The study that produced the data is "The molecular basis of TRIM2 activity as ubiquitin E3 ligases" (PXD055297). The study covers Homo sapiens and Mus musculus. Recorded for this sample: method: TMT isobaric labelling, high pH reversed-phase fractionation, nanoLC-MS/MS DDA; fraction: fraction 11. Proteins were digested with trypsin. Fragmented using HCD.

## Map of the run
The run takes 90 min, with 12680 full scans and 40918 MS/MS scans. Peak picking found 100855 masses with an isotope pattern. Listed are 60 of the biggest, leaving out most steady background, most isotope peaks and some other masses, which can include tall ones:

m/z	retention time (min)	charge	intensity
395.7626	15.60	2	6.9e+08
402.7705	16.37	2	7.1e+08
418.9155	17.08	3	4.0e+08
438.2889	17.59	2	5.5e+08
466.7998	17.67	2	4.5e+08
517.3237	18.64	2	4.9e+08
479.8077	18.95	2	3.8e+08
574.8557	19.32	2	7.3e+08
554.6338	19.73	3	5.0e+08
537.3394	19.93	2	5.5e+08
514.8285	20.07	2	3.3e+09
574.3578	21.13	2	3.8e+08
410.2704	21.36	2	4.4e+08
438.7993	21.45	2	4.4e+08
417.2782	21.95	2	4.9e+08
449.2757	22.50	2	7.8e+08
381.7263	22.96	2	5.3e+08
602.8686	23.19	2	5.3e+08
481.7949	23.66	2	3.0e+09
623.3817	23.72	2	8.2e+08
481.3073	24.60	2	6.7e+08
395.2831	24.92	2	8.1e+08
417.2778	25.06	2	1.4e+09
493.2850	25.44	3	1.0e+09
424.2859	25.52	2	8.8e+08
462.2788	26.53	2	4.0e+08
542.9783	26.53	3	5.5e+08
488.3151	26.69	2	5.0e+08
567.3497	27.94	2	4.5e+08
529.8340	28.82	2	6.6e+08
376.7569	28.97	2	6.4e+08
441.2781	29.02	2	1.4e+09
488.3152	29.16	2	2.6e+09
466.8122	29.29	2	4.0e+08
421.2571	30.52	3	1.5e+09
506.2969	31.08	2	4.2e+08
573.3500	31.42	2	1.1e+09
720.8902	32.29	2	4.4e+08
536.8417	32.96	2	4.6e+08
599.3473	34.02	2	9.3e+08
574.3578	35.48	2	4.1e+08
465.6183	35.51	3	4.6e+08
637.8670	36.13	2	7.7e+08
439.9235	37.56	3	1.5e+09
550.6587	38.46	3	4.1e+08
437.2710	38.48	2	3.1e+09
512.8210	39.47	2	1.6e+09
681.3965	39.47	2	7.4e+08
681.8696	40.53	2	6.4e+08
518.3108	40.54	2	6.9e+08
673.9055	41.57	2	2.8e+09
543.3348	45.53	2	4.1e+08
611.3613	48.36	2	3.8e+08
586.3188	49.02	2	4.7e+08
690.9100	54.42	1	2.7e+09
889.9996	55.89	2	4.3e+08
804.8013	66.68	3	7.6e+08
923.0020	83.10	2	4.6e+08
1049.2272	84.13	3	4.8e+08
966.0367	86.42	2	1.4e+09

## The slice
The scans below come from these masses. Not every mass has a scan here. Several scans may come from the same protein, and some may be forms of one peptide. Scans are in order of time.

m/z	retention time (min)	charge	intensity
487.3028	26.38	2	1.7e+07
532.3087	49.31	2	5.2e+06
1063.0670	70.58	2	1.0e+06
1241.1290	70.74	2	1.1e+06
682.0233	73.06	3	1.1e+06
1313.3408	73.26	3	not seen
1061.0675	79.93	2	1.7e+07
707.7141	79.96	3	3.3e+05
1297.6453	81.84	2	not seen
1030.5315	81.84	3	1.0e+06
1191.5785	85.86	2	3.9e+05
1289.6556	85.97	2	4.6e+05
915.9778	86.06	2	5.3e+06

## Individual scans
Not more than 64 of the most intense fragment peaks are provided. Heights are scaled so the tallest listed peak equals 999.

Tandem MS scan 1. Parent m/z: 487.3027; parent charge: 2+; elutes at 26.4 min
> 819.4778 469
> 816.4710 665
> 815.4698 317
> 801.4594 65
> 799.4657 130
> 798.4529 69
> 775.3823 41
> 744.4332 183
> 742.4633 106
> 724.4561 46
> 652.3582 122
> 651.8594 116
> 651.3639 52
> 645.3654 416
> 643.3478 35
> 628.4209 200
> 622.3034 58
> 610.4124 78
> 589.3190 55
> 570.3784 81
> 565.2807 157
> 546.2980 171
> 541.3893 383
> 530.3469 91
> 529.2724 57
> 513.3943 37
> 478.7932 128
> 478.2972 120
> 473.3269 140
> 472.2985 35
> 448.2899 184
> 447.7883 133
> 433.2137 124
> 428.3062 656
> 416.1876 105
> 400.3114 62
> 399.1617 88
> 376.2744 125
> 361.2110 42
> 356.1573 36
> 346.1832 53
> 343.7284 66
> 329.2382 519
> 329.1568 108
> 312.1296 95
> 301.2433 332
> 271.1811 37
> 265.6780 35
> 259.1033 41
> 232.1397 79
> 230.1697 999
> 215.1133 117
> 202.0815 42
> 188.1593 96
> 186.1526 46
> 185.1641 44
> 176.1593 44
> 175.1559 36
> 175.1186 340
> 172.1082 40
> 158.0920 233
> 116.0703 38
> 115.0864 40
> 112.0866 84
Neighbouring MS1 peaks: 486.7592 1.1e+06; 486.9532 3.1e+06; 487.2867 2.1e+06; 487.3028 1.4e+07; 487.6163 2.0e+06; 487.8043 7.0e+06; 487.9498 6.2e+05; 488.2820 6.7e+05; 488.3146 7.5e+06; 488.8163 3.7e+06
ID: [TMT6plex]-VVISNGR (99%)
What each peak is: 230.1697 [whole tag], 428.3062 [b2], 329.2382 [b1], 645.3654 [y6], 541.3893 [b3], 175.1186 [y1], 301.2433 [a1], 158.0920 [y1-NH3], 628.4209 [b4], 546.2980 [y5], 478.7932 [p-NH3(2+)], 433.2137 [y4], 478.2972 [p-H2O(2+)], 215.1133 [y2-NH3], 329.1568 [y3-NH3], 742.4633 [b5], 416.1876 [y4-NH3], 112.0866 [immonium R-NH3], 232.1397 [y2], 610.4124 [b4-H2O], 400.3114 [a2], 529.2724 [y5-NH3], 346.1832 [y3], 724.4561 [b5-H2O], 202.0815 [int SN], 259.1033 [int SNG], 513.3943 [a3]

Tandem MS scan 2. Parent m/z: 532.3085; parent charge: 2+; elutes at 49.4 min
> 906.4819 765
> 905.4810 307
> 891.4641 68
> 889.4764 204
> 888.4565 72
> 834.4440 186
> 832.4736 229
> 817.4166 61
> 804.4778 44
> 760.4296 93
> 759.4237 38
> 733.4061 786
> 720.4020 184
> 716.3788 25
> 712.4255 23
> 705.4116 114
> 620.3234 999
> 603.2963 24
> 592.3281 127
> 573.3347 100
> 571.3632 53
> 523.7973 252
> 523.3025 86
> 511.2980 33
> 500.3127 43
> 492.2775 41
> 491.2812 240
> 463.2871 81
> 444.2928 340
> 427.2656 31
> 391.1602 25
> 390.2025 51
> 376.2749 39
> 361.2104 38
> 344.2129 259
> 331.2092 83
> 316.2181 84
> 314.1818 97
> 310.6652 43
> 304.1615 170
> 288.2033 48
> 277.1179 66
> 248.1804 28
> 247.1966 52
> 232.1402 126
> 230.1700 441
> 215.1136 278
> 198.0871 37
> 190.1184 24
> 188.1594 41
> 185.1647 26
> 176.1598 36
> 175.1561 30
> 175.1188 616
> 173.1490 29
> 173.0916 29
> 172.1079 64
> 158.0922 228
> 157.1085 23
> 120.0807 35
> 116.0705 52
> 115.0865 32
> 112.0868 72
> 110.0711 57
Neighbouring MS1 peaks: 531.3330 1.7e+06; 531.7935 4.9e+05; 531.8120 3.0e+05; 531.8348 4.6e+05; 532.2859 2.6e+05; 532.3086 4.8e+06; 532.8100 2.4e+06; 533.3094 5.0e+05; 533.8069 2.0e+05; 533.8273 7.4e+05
ID: [TMT6plex]-NFELVGR (99%)
What each peak is: 620.3234 [b3], 733.4061 [b4], 175.1188 [y1], 230.1700 [whole tag], 444.2928 [y4], 215.1136 [y2-NH3], 344.2129 [b1], 523.7973 [p-NH3(2+)], 491.2812 [b2], 832.4736 [b5], 158.0922 [y1-NH3], 720.4020 [y6], 592.3281 [a3], 232.1402 [y2], 705.4116 [a4], 573.3347 [y5], 314.1818 [y3-NH3], 523.3025 [p-H2O(2+)], 316.2181 [a1], 331.2092 [y3], 463.2871 [a2], 112.0868 [immonium R-NH3], 277.1179 [int FE], 390.2025 [int FEL], 804.4778 [a5], 120.0807 [immonium F], 427.2656 [y4-NH3], 716.3788 [b4-NH3], 603.2963 [b3-NH3], 157.1085 [y1-H2O]

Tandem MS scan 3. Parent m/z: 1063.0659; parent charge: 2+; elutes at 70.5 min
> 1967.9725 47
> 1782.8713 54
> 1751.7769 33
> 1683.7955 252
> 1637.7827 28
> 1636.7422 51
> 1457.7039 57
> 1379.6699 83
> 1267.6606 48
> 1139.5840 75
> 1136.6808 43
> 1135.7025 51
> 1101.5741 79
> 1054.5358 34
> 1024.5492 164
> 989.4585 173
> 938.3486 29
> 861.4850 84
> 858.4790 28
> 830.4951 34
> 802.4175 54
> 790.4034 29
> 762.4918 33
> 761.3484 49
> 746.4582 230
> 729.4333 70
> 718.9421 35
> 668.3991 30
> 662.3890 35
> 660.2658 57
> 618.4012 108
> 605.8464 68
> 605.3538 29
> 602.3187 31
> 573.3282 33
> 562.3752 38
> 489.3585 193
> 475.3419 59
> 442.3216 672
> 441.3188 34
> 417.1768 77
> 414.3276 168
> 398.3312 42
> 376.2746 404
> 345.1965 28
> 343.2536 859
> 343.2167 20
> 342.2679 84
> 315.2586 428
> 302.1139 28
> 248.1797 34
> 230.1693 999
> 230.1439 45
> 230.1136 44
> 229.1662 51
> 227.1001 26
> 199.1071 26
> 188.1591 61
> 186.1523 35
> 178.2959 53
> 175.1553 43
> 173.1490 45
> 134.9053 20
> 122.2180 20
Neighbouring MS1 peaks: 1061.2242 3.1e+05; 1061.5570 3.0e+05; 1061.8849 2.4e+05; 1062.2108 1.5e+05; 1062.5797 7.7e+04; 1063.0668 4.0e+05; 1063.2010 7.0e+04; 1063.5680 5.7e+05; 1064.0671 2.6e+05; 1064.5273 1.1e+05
ID: [TMT6plex]-IVPEW[Trp->Kynurenin]QDYDQEIK[TMT6plex] (90%)
What each peak is: 230.1693 [whole tag], 343.2536 [b1], 442.3216 [b2], 315.2586 [a1], 376.2746 [y1], 1683.7955 [y11], 746.4582 [y4], 489.3585 [y2], 414.3276 [a2], 1024.5492 [y6], 618.4012 [y3], 861.4850 [y5], 1379.6699 [b9], 1101.5741 [b7], 417.1768 [int PEW[Trp->Kynurenin]], 1139.5840 [y7], 729.4333 [y4-NH3], 1457.7039 [y9], 1782.8713 [y12], 199.1071 [int PE-CO], 227.1001 [int PE]

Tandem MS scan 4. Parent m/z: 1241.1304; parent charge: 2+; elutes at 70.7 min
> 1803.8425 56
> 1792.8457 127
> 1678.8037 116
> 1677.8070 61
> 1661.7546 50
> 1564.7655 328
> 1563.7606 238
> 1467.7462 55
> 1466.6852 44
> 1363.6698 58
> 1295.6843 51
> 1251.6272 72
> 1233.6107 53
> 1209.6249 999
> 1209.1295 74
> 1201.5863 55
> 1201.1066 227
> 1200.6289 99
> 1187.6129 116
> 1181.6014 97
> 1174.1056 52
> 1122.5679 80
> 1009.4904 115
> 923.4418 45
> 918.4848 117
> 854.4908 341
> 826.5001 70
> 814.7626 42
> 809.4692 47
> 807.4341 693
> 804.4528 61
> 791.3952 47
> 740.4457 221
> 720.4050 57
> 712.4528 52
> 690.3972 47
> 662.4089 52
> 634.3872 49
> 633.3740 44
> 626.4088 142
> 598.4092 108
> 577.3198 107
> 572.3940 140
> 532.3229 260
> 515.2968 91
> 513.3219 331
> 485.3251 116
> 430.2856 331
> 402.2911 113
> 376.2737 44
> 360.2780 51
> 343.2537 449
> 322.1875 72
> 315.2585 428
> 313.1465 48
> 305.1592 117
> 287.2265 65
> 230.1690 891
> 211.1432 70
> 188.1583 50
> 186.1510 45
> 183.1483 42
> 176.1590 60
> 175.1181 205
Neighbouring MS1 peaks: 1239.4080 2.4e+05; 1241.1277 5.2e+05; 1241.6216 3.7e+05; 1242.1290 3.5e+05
ID: [TMT6plex]-ISM[Oxidation]INNPSQEISDSSTPIFR (99%)
What each peak is: 230.1690 [whole tag], 807.4341 [y7], 343.2537 [b1], 315.2585 [a1], 854.4908 [b6-CH4SO], 430.2856 [b2], 513.3219 [b3-CH4SO], 1564.7655 [y14 iso1], 532.3229 [y4], 1563.7606 [y14], 740.4457 [b5-CH4SO], 175.1181 [y1], 626.4088 [b4-CH4SO], 305.1592 [y2-NH3], 918.4848 [b6], 1678.8037 [y15 iso1], 1009.4904 [y9], 402.2911 [a2], 577.3198 [b3], 515.2968 [y4-NH3], 1122.5679 [y10], 1209.1295 [p-CH4SO(2+)], 1251.6272 [y11], 322.1875 [y2], 211.1432 [int PI], 804.4528 [b5], 1677.8070 [y15], 720.4050 [y6], 1233.6107 [y11-H2O], 662.4089 [a4], 1295.6843 [b10-CH4SO], 690.3972 [b4], 633.3740 [y5], 1466.6852 [y13], 183.1483 [int PI-CO]

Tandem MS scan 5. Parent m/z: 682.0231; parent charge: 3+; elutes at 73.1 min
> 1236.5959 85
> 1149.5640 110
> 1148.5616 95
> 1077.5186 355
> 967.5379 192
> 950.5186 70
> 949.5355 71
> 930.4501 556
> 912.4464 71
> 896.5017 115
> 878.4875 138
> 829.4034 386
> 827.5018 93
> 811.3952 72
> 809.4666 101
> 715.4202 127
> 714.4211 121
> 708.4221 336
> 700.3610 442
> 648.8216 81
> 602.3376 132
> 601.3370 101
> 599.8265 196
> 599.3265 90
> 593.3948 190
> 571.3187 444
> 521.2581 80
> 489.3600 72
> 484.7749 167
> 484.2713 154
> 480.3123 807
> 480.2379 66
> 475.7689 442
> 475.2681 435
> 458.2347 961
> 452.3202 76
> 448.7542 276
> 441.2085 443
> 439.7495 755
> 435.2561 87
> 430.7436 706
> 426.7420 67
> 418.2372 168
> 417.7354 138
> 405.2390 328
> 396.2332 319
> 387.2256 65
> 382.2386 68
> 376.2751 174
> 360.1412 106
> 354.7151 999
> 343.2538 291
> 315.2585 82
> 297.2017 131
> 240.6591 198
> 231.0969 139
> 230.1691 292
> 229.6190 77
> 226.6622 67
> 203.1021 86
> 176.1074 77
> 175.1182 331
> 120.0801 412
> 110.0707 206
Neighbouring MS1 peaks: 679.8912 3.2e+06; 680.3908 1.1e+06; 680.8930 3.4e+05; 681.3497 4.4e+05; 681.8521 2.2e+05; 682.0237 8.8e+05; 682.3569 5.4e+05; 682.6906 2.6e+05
ID: [TMT6plex]-IHLDTSAFTEELPGER (99%)
What each peak is: 354.7151 [b4(2+)], 458.2347 [y4], 480.3123 [b2], 439.7495 [b6-H2O(2+)], 930.4501 [y8], 571.3187 [y5], 441.2085 [y4-NH3], 700.3610 [y6], 475.7689 [b7-H2O(2+) iso1], 475.2681 [b7-H2O(2+)], 120.0801 [immonium F], 829.4034 [y7], 1077.5186 [y9], 708.4221 [b4], 175.1182 [y1], 405.2390 [b5(2+)], 396.2332 [b5-H2O(2+)], 230.1691 [whole tag], 343.2538 [b1], 448.7542 [b6(2+)], 110.0707 [immonium H], 240.6591 [b2(2+)], 967.5379 [b7], 593.3948 [b3], 484.7749 [b7(2+) iso1], 484.2713 [b7(2+)], 231.0969 [int TE], 878.4875 [b6-H2O], 297.2017 [b3(2+)], 896.5017 [b6], 1149.5640 [y10 iso1], 360.1412 [int TEE], 809.4666 [b5], 1148.5616 [y10], 599.3265 [b9-H2O(2+)], 203.1021 [int TE-CO], 315.2585 [a1], 229.6190 [y4(2+)], 452.3202 [a2], 811.3952 [y7-H2O], 912.4464 [y8-H2O], 949.5355 [b7-H2O]

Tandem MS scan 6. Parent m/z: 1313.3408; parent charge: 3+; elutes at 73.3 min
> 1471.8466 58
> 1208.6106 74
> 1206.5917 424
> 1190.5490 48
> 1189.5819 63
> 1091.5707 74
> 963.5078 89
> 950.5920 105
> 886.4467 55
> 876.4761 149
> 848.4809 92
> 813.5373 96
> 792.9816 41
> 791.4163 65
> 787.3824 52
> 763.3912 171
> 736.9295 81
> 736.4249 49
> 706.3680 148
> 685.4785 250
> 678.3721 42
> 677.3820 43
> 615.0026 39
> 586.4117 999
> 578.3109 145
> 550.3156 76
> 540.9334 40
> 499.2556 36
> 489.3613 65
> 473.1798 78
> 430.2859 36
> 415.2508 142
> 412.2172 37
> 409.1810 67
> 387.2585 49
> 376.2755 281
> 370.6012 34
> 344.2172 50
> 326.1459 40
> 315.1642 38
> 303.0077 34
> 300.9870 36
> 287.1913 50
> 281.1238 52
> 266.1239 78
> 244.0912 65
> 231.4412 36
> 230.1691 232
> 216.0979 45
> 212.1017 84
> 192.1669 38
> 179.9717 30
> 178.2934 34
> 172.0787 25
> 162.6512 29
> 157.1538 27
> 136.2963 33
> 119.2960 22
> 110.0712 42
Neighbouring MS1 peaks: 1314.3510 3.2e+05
ID: [TMT6plex]-GQYQGLSQDPNSLSNLDQDLPNNM[Oxidation]IHQVPIK[TMT6plex] (99%)
What each peak is: 586.4117 [y3], 1206.5917 [b9], 376.2755 [y1], 685.4785 [y4], 230.1691 [whole tag], 763.3912 [b5], 876.4761 [b6], 706.3680 [b4], 578.3109 [b3], 415.2508 [b2], 950.5920 [y6], 813.5373 [y5], 848.4809 [a6], 963.5078 [b7], 212.1017 [int PN], 473.1798 [int PNNM[Oxidation]], 266.1239 [int HQ], 550.3156 [a3], 1091.5707 [b8], 244.0912 [int QD], 489.3613 [y2], 1471.8466 [y11-CH4SO], 287.1913 [b1], 387.2585 [a2], 216.0979 [int SQ], 678.3721 [a4], 110.0712 [immonium H], 326.1459 [int PNN], 315.1642 [int NSL], 412.2172 [int PNSL]

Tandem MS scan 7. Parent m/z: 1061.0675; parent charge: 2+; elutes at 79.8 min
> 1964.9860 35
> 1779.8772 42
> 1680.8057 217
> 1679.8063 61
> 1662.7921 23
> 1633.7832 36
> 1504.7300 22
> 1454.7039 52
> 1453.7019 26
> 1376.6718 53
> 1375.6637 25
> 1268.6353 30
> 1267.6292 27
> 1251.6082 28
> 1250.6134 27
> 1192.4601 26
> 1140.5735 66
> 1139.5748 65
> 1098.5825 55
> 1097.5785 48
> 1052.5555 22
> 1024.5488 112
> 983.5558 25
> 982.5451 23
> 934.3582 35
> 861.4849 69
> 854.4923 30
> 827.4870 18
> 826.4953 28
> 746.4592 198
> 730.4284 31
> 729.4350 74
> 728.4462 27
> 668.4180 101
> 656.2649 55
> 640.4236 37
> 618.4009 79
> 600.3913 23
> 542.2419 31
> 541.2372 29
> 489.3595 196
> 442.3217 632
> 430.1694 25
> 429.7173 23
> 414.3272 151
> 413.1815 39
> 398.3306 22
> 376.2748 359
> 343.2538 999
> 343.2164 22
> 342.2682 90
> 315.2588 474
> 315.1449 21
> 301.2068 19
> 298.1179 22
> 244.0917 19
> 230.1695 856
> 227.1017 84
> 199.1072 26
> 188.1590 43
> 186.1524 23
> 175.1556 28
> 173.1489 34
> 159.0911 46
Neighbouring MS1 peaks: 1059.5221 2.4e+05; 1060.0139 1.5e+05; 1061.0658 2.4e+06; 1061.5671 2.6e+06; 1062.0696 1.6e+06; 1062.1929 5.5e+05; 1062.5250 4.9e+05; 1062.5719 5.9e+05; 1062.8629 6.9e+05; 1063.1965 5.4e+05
Against scan 3, the neutral mass is about 4.00 Da lighter. Shared peaks include that scan's b2, y1, y2, y3, y4, y5, y6 and y7. Shifted by that mass: that scan's b7 to 1097.5785, b9 to 1375.6637, y9 to 1453.7019, y11 to 1679.8063.
ID: [TMT6plex]-IVPEWQDYDQEIK[TMT6plex] (99%)
What each peak is: 343.2538 [b1], 230.1695 [whole tag], 442.3217 [b2], 315.2588 [a1], 376.2748 [y1], 746.4592 [y4], 489.3595 [y2], 414.3272 [a2], 1024.5488 [y6], 668.4180 [b4], 227.1017 [int PE], 618.4009 [y3], 729.4350 [y4-NH3], 861.4849 [y5], 1140.5735 [y7 iso1], 1139.5748 [y7], 1679.8063 [y11], 1098.5825 [b7 iso1], 656.2649 [int PEWQD], 1097.5785 [b7], 159.0911 [immonium W], 413.1815 [int PEW], 640.4236 [a4], 1268.6353 [y8 iso1], 854.4923 [b5], 541.2372 [int PEWQ], 1251.6082 [y8-NH3 iso1], 826.4953 [a5], 1250.6134 [y8-NH3], 1267.6292 [y8], 728.4462 [y4-H2O], 1453.7019 [y9], 199.1072 [int PE-CO], 430.1694 [int WQD], 983.5558 [b6 iso1], 1375.6637 [b9], 982.5451 [b6], 1662.7921 [y11-NH3], 600.3913 [y3-H2O], 1052.5555 [p-NH3(2+)], 315.1449 [int WQ], 244.0917 [int QD]

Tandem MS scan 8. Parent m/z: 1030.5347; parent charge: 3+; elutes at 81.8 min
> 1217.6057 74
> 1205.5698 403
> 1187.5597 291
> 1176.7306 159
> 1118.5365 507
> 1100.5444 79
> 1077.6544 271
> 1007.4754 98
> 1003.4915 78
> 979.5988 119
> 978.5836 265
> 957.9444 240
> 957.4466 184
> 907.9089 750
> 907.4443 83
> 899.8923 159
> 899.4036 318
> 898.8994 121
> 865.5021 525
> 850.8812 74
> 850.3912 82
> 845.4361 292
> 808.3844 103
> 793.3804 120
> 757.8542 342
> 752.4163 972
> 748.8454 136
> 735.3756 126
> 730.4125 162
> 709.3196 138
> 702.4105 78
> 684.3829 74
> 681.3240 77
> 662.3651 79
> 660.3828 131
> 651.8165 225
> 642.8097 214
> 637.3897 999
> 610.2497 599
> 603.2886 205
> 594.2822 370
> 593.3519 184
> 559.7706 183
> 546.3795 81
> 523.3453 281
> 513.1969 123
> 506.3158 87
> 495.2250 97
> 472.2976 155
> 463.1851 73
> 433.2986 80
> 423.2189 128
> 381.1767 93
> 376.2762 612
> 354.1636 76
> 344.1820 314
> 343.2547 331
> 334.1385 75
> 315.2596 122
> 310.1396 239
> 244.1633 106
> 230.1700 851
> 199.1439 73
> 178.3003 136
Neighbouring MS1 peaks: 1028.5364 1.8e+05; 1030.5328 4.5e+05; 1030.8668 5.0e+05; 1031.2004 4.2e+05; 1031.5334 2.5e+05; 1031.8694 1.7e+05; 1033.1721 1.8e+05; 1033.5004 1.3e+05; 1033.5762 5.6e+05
ID: [TMT6plex]-IYSHDGTDSPPDANDVVVILN[Deamidated]NFK[TMT6plex] (98%)
What each peak is: 637.3897 [y3], 752.4163 [y4], 230.1700 [whole tag], 907.9089 [b15(2+)], 376.2762 [y1], 610.2497 [int PPDAND], 865.5021 [y5], 1118.5365 [b8], 1205.5698 [b9], 594.2822 [b9-H2O(2+)], 757.8542 [b12(2+)], 343.2547 [b1], 899.4036 [b15-NH3(2+)], 845.4361 [b5], 1187.5597 [b9-H2O], 523.3453 [y2], 1077.6544 [y7], 978.5836 [y6], 957.9444 [b16(2+) iso1], 310.1396 [int PPD], 651.8165 [b10(2+)], 642.8097 [b10-H2O(2+)], 603.2886 [b9(2+)], 593.3519 [b3], 957.4466 [b16(2+)], 559.7706 [b8(2+)], 730.4125 [b4], 1176.7306 [y8], 748.8454 [b12-H2O(2+)], 423.2189 [b5(2+)], 513.1969 [int PDAND], 315.2596 [a1], 898.8994 [b15-H2O(2+)], 793.3804 [b13(2+)], 495.2250 [int PPDAN], 381.1767 [int PPDA], 506.3158 [b2], 850.3912 [b14(2+)], 199.1439 [int VV]

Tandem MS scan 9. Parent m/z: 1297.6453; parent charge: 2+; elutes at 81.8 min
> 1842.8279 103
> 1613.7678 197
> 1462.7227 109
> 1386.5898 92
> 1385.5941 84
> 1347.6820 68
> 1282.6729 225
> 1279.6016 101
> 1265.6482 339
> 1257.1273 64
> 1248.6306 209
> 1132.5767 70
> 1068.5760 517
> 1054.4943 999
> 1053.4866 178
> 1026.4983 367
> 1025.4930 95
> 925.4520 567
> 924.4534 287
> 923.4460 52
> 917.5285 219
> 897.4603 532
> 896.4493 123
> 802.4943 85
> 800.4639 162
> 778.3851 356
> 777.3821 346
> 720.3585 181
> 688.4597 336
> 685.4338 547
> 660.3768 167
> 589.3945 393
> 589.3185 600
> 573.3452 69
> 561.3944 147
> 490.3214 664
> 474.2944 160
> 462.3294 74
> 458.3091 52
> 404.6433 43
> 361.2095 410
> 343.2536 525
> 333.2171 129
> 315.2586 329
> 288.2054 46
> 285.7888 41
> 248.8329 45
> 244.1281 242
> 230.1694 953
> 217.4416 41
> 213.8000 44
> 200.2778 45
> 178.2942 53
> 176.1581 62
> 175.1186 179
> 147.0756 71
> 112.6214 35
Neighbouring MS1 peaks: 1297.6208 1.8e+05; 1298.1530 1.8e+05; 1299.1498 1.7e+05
ID: [TMT6plex]-IFVVNDSEDVDGM[Oxidation]QDAGVAVLR (90%)
What each peak is: 230.1694 [whole tag], 490.3214 [b2], 685.4338 [y7], 343.2536 [b1], 1068.5760 [y11-CH4SO], 589.3945 [b3], 1265.6482 [p-CH4SO(2+)], 688.4597 [b4], 315.2586 [a1], 1282.6729 [y13-CH4SO], 917.5285 [b6], 1248.6306 [b9], 1613.7678 [y16-CH4SO], 175.1186 [y1], 800.4639 [y8], 561.3944 [a3], 1462.7227 [b11], 802.4943 [b5], 462.3294 [a2], 1132.5767 [y11], 458.3091 [y4], 288.2054 [y2]

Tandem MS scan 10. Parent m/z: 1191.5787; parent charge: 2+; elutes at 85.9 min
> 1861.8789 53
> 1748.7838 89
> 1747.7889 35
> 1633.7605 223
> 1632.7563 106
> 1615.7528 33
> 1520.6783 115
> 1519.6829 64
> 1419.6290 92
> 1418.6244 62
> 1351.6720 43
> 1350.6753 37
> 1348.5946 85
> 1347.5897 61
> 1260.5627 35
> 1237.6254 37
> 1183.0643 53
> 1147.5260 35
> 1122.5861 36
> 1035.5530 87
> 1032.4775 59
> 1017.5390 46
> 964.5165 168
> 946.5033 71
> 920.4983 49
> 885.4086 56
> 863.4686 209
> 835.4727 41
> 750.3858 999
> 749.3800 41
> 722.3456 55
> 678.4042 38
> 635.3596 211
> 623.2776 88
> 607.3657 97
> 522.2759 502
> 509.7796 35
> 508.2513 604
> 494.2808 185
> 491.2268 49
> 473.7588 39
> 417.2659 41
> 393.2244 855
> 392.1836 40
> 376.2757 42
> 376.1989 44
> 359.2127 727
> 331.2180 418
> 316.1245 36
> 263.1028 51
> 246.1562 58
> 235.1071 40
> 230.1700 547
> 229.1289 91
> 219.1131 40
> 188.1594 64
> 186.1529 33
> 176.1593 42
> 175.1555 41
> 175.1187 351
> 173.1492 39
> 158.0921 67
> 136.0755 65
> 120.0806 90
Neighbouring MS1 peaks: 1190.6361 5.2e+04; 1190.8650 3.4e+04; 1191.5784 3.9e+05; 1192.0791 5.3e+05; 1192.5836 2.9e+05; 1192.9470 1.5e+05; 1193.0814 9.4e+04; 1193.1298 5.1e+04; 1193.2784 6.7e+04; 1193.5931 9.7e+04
ID: [TMT6plex]-EYLDLTASNNFYVDDFAR (99%)
What each peak is: 750.3858 [b4], 393.2244 [y3], 359.2127 [b1], 508.2513 [y4], 230.1700 [whole tag], 522.2759 [b2], 331.2180 [a1], 175.1187 [y1], 635.3596 [b3], 863.4686 [b5], 494.2808 [a2], 964.5165 [b6], 1520.6783 [y13 iso1], 1632.7563 [y14], 607.3657 [a3], 1419.6290 [y12 iso1], 229.1289 [y2-NH3], 120.0806 [immonium F], 623.2776 [y5], 1035.5530 [b7], 1348.5946 [y11 iso1], 946.5033 [b6-H2O], 158.0921 [y1-NH3], 136.0755 [immonium Y], 1519.6829 [y13], 1418.6244 [y12], 1347.5897 [y11], 1032.4775 [y8], 246.1562 [y2], 885.4086 [y7], 722.3456 [y6], 1183.0643 [p-NH3(2+)], 263.1028 [int DF], 491.2268 [y4-NH3], 1017.5390 [b7-H2O], 376.1989 [y3-NH3], 1351.6720 [b10 iso1], 835.4727 [a5], 235.1071 [int DF-CO], 392.1836 [int YLD], 219.1131 [int FA], 1350.6753 [b10], 316.1245 [int SNN], 1122.5861 [b8], 1260.5627 [y10], 1747.7889 [y15]

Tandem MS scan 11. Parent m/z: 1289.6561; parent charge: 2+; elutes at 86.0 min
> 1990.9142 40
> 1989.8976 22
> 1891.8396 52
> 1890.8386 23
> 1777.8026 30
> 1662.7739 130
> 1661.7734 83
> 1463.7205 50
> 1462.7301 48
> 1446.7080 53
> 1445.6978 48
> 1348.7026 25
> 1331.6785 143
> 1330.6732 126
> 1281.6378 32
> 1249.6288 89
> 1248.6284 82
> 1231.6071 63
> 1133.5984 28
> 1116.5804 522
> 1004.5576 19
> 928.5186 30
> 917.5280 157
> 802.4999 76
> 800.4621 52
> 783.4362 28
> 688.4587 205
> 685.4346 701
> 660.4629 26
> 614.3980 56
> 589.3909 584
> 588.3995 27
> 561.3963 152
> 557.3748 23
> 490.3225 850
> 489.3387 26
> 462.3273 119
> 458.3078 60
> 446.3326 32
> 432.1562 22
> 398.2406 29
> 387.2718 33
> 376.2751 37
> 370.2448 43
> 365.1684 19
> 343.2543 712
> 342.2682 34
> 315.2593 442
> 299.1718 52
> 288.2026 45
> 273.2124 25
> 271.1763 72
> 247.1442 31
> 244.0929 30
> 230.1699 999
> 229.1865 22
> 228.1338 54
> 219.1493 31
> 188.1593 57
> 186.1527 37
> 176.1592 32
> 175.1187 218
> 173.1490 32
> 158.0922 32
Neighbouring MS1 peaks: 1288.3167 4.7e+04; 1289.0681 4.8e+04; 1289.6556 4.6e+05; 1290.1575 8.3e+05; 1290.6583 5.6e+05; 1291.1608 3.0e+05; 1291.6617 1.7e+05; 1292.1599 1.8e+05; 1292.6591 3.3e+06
Compared with scan 9, the neutral mass is about 15.98 Da lighter. Shared peaks include that scan's b6, b9, b11, y1, y2, y4, y7 and y8. Moved by the same mass: that scan's y11 to 1116.5804.
ID: [TMT6plex]-IFVVNDSEDVDGMQDAGVAVLR (99%)
What each peak is: 230.1699 [whole tag], 490.3225 [b2], 343.2543 [b1], 685.4346 [y7], 589.3909 [b3], 1116.5804 [y11], 315.2593 [a1], 175.1187 [y1], 688.4587 [b4], 917.5280 [b6], 561.3963 [a3], 1331.6785 [y13 iso1], 1662.7739 [y16 iso1], 1330.6732 [y13], 462.3273 [a2], 1249.6288 [b9 iso1], 1661.7734 [y16], 1248.6284 [b9], 802.4999 [b5], 271.1763 [y2-NH3], 1231.6071 [y12], 458.3078 [y4], 614.3980 [y6], 228.1338 [int AGV], 1446.7080 [y14 iso1], 800.4621 [y8], 299.1718 [int AGVA], 1445.6978 [y14], 1462.7301 [b11], 288.2026 [y2], 370.2448 [y3-NH3], 1990.9142 [y19 iso1], 387.2718 [y3], 158.0922 [y1-NH3], 247.1442 [int FV], 219.1493 [int FV-CO], 244.0929 [int QD], 928.5186 [y9], 783.4362 [y8-NH3], 1133.5984 [b8], 660.4629 [a4], 1890.8386 [y18], 557.3748 [y5], 432.1562 [int DGMQ], 1989.8976 [y19], 1004.5576 [b7]

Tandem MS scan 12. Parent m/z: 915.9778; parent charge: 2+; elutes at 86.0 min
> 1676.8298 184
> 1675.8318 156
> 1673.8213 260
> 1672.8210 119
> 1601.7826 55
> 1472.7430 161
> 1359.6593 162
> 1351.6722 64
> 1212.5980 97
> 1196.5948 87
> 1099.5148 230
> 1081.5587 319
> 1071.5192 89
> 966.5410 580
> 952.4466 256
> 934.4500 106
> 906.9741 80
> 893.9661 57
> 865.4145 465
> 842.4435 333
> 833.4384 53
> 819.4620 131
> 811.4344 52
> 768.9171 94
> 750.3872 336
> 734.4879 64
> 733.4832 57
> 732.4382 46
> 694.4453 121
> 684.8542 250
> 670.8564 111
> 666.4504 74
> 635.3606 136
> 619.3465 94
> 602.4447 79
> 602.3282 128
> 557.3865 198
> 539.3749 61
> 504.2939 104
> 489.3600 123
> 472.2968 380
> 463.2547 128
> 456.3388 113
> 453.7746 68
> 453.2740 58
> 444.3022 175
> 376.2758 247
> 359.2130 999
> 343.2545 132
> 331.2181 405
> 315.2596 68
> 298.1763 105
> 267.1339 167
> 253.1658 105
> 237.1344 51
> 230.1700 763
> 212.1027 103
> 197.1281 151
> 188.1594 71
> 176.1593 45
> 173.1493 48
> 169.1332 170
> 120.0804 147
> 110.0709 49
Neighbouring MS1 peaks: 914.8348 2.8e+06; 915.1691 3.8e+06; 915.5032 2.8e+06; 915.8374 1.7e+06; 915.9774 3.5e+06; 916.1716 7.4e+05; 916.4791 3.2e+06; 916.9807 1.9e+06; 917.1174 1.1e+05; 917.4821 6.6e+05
ID: [TMT6plex]-EIYDDSFIRPVTF (99%)
What each peak is: 359.2130 [b1], 230.1700 [whole tag], 966.5410 [y8], 865.4145 [b5], 331.2181 [a1], 472.2968 [b2], 750.3872 [b4], 1081.5587 [y9], 952.4466 [b6], 684.8542 [b9(2+)], 1099.5148 [b7], 444.3022 [a2], 169.1332 [int PV-CO], 267.1339 [y2], 1359.6593 [y11], 1472.7430 [y12], 197.1281 [int PV], 120.0804 [immonium F], 635.3606 [b3], 602.3282 [y5-NH3], 463.2547 [y4], 298.1763 [int PVT], 504.2939 [int SFIR], 1212.5980 [b8], 1071.5192 [a7], 1196.5948 [y10], 906.9741 [p-H2O(2+)], 1351.6722 [b9-NH3], 833.4384 [b12(2+)], 732.4382 [y6]

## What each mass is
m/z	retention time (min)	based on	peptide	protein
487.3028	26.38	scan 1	[TMT6plex]-VVISNGR	Uggt1
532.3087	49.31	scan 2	[TMT6plex]-NFELVGR	Znf462
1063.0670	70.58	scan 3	[TMT6plex]-IVPEW[Trp->Kynurenin]QDYDQEIK[TMT6plex]	Uggt1
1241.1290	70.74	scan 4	[TMT6plex]-ISM[Oxidation]INNPSQEISDSSTPIFR	Uggt1
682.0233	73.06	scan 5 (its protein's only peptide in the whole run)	[TMT6plex]-IHLDTSAFTEELPGER	R3hcc1 (rests on one peptide)
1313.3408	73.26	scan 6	[TMT6plex]-GQYQGLSQDPNSLSNLDQDLPNNM[Oxidation]IHQVPIK[TMT6plex]	Uggt1
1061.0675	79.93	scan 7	[TMT6plex]-IVPEWQDYDQEIK[TMT6plex]	Uggt1
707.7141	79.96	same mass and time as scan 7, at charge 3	[TMT6plex]-IVPEWQDYDQEIK[TMT6plex]	Uggt1
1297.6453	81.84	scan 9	[TMT6plex]-IFVVNDSEDVDGM[Oxidation]QDAGVAVLR	Uggt1
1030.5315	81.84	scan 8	[TMT6plex]-IYSHDGTDSPPDANDVVVILN[Deamidated]NFK[TMT6plex]	Uggt1
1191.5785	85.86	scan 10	[TMT6plex]-EYLDLTASNNFYVDDFAR	Uggt1
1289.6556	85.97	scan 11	[TMT6plex]-IFVVNDSEDVDGMQDAGVAVLR	Uggt1
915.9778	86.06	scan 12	[TMT6plex]-EIYDDSFIRPVTF	Uggt1

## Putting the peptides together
- Scans 1, 3, 4, 6, 7, 8, 9, 10, 11 and 12: 8 peptides of UDP-glucose:glycoprotein glucosyltransferase 1 (Uggt1, Q6P5E4). These scans cover residues 532-553, 705-722, 751-763, 793-812, 892-898, 1178-1201, 1436-1466 and 1509-1521 of its 1551 residues.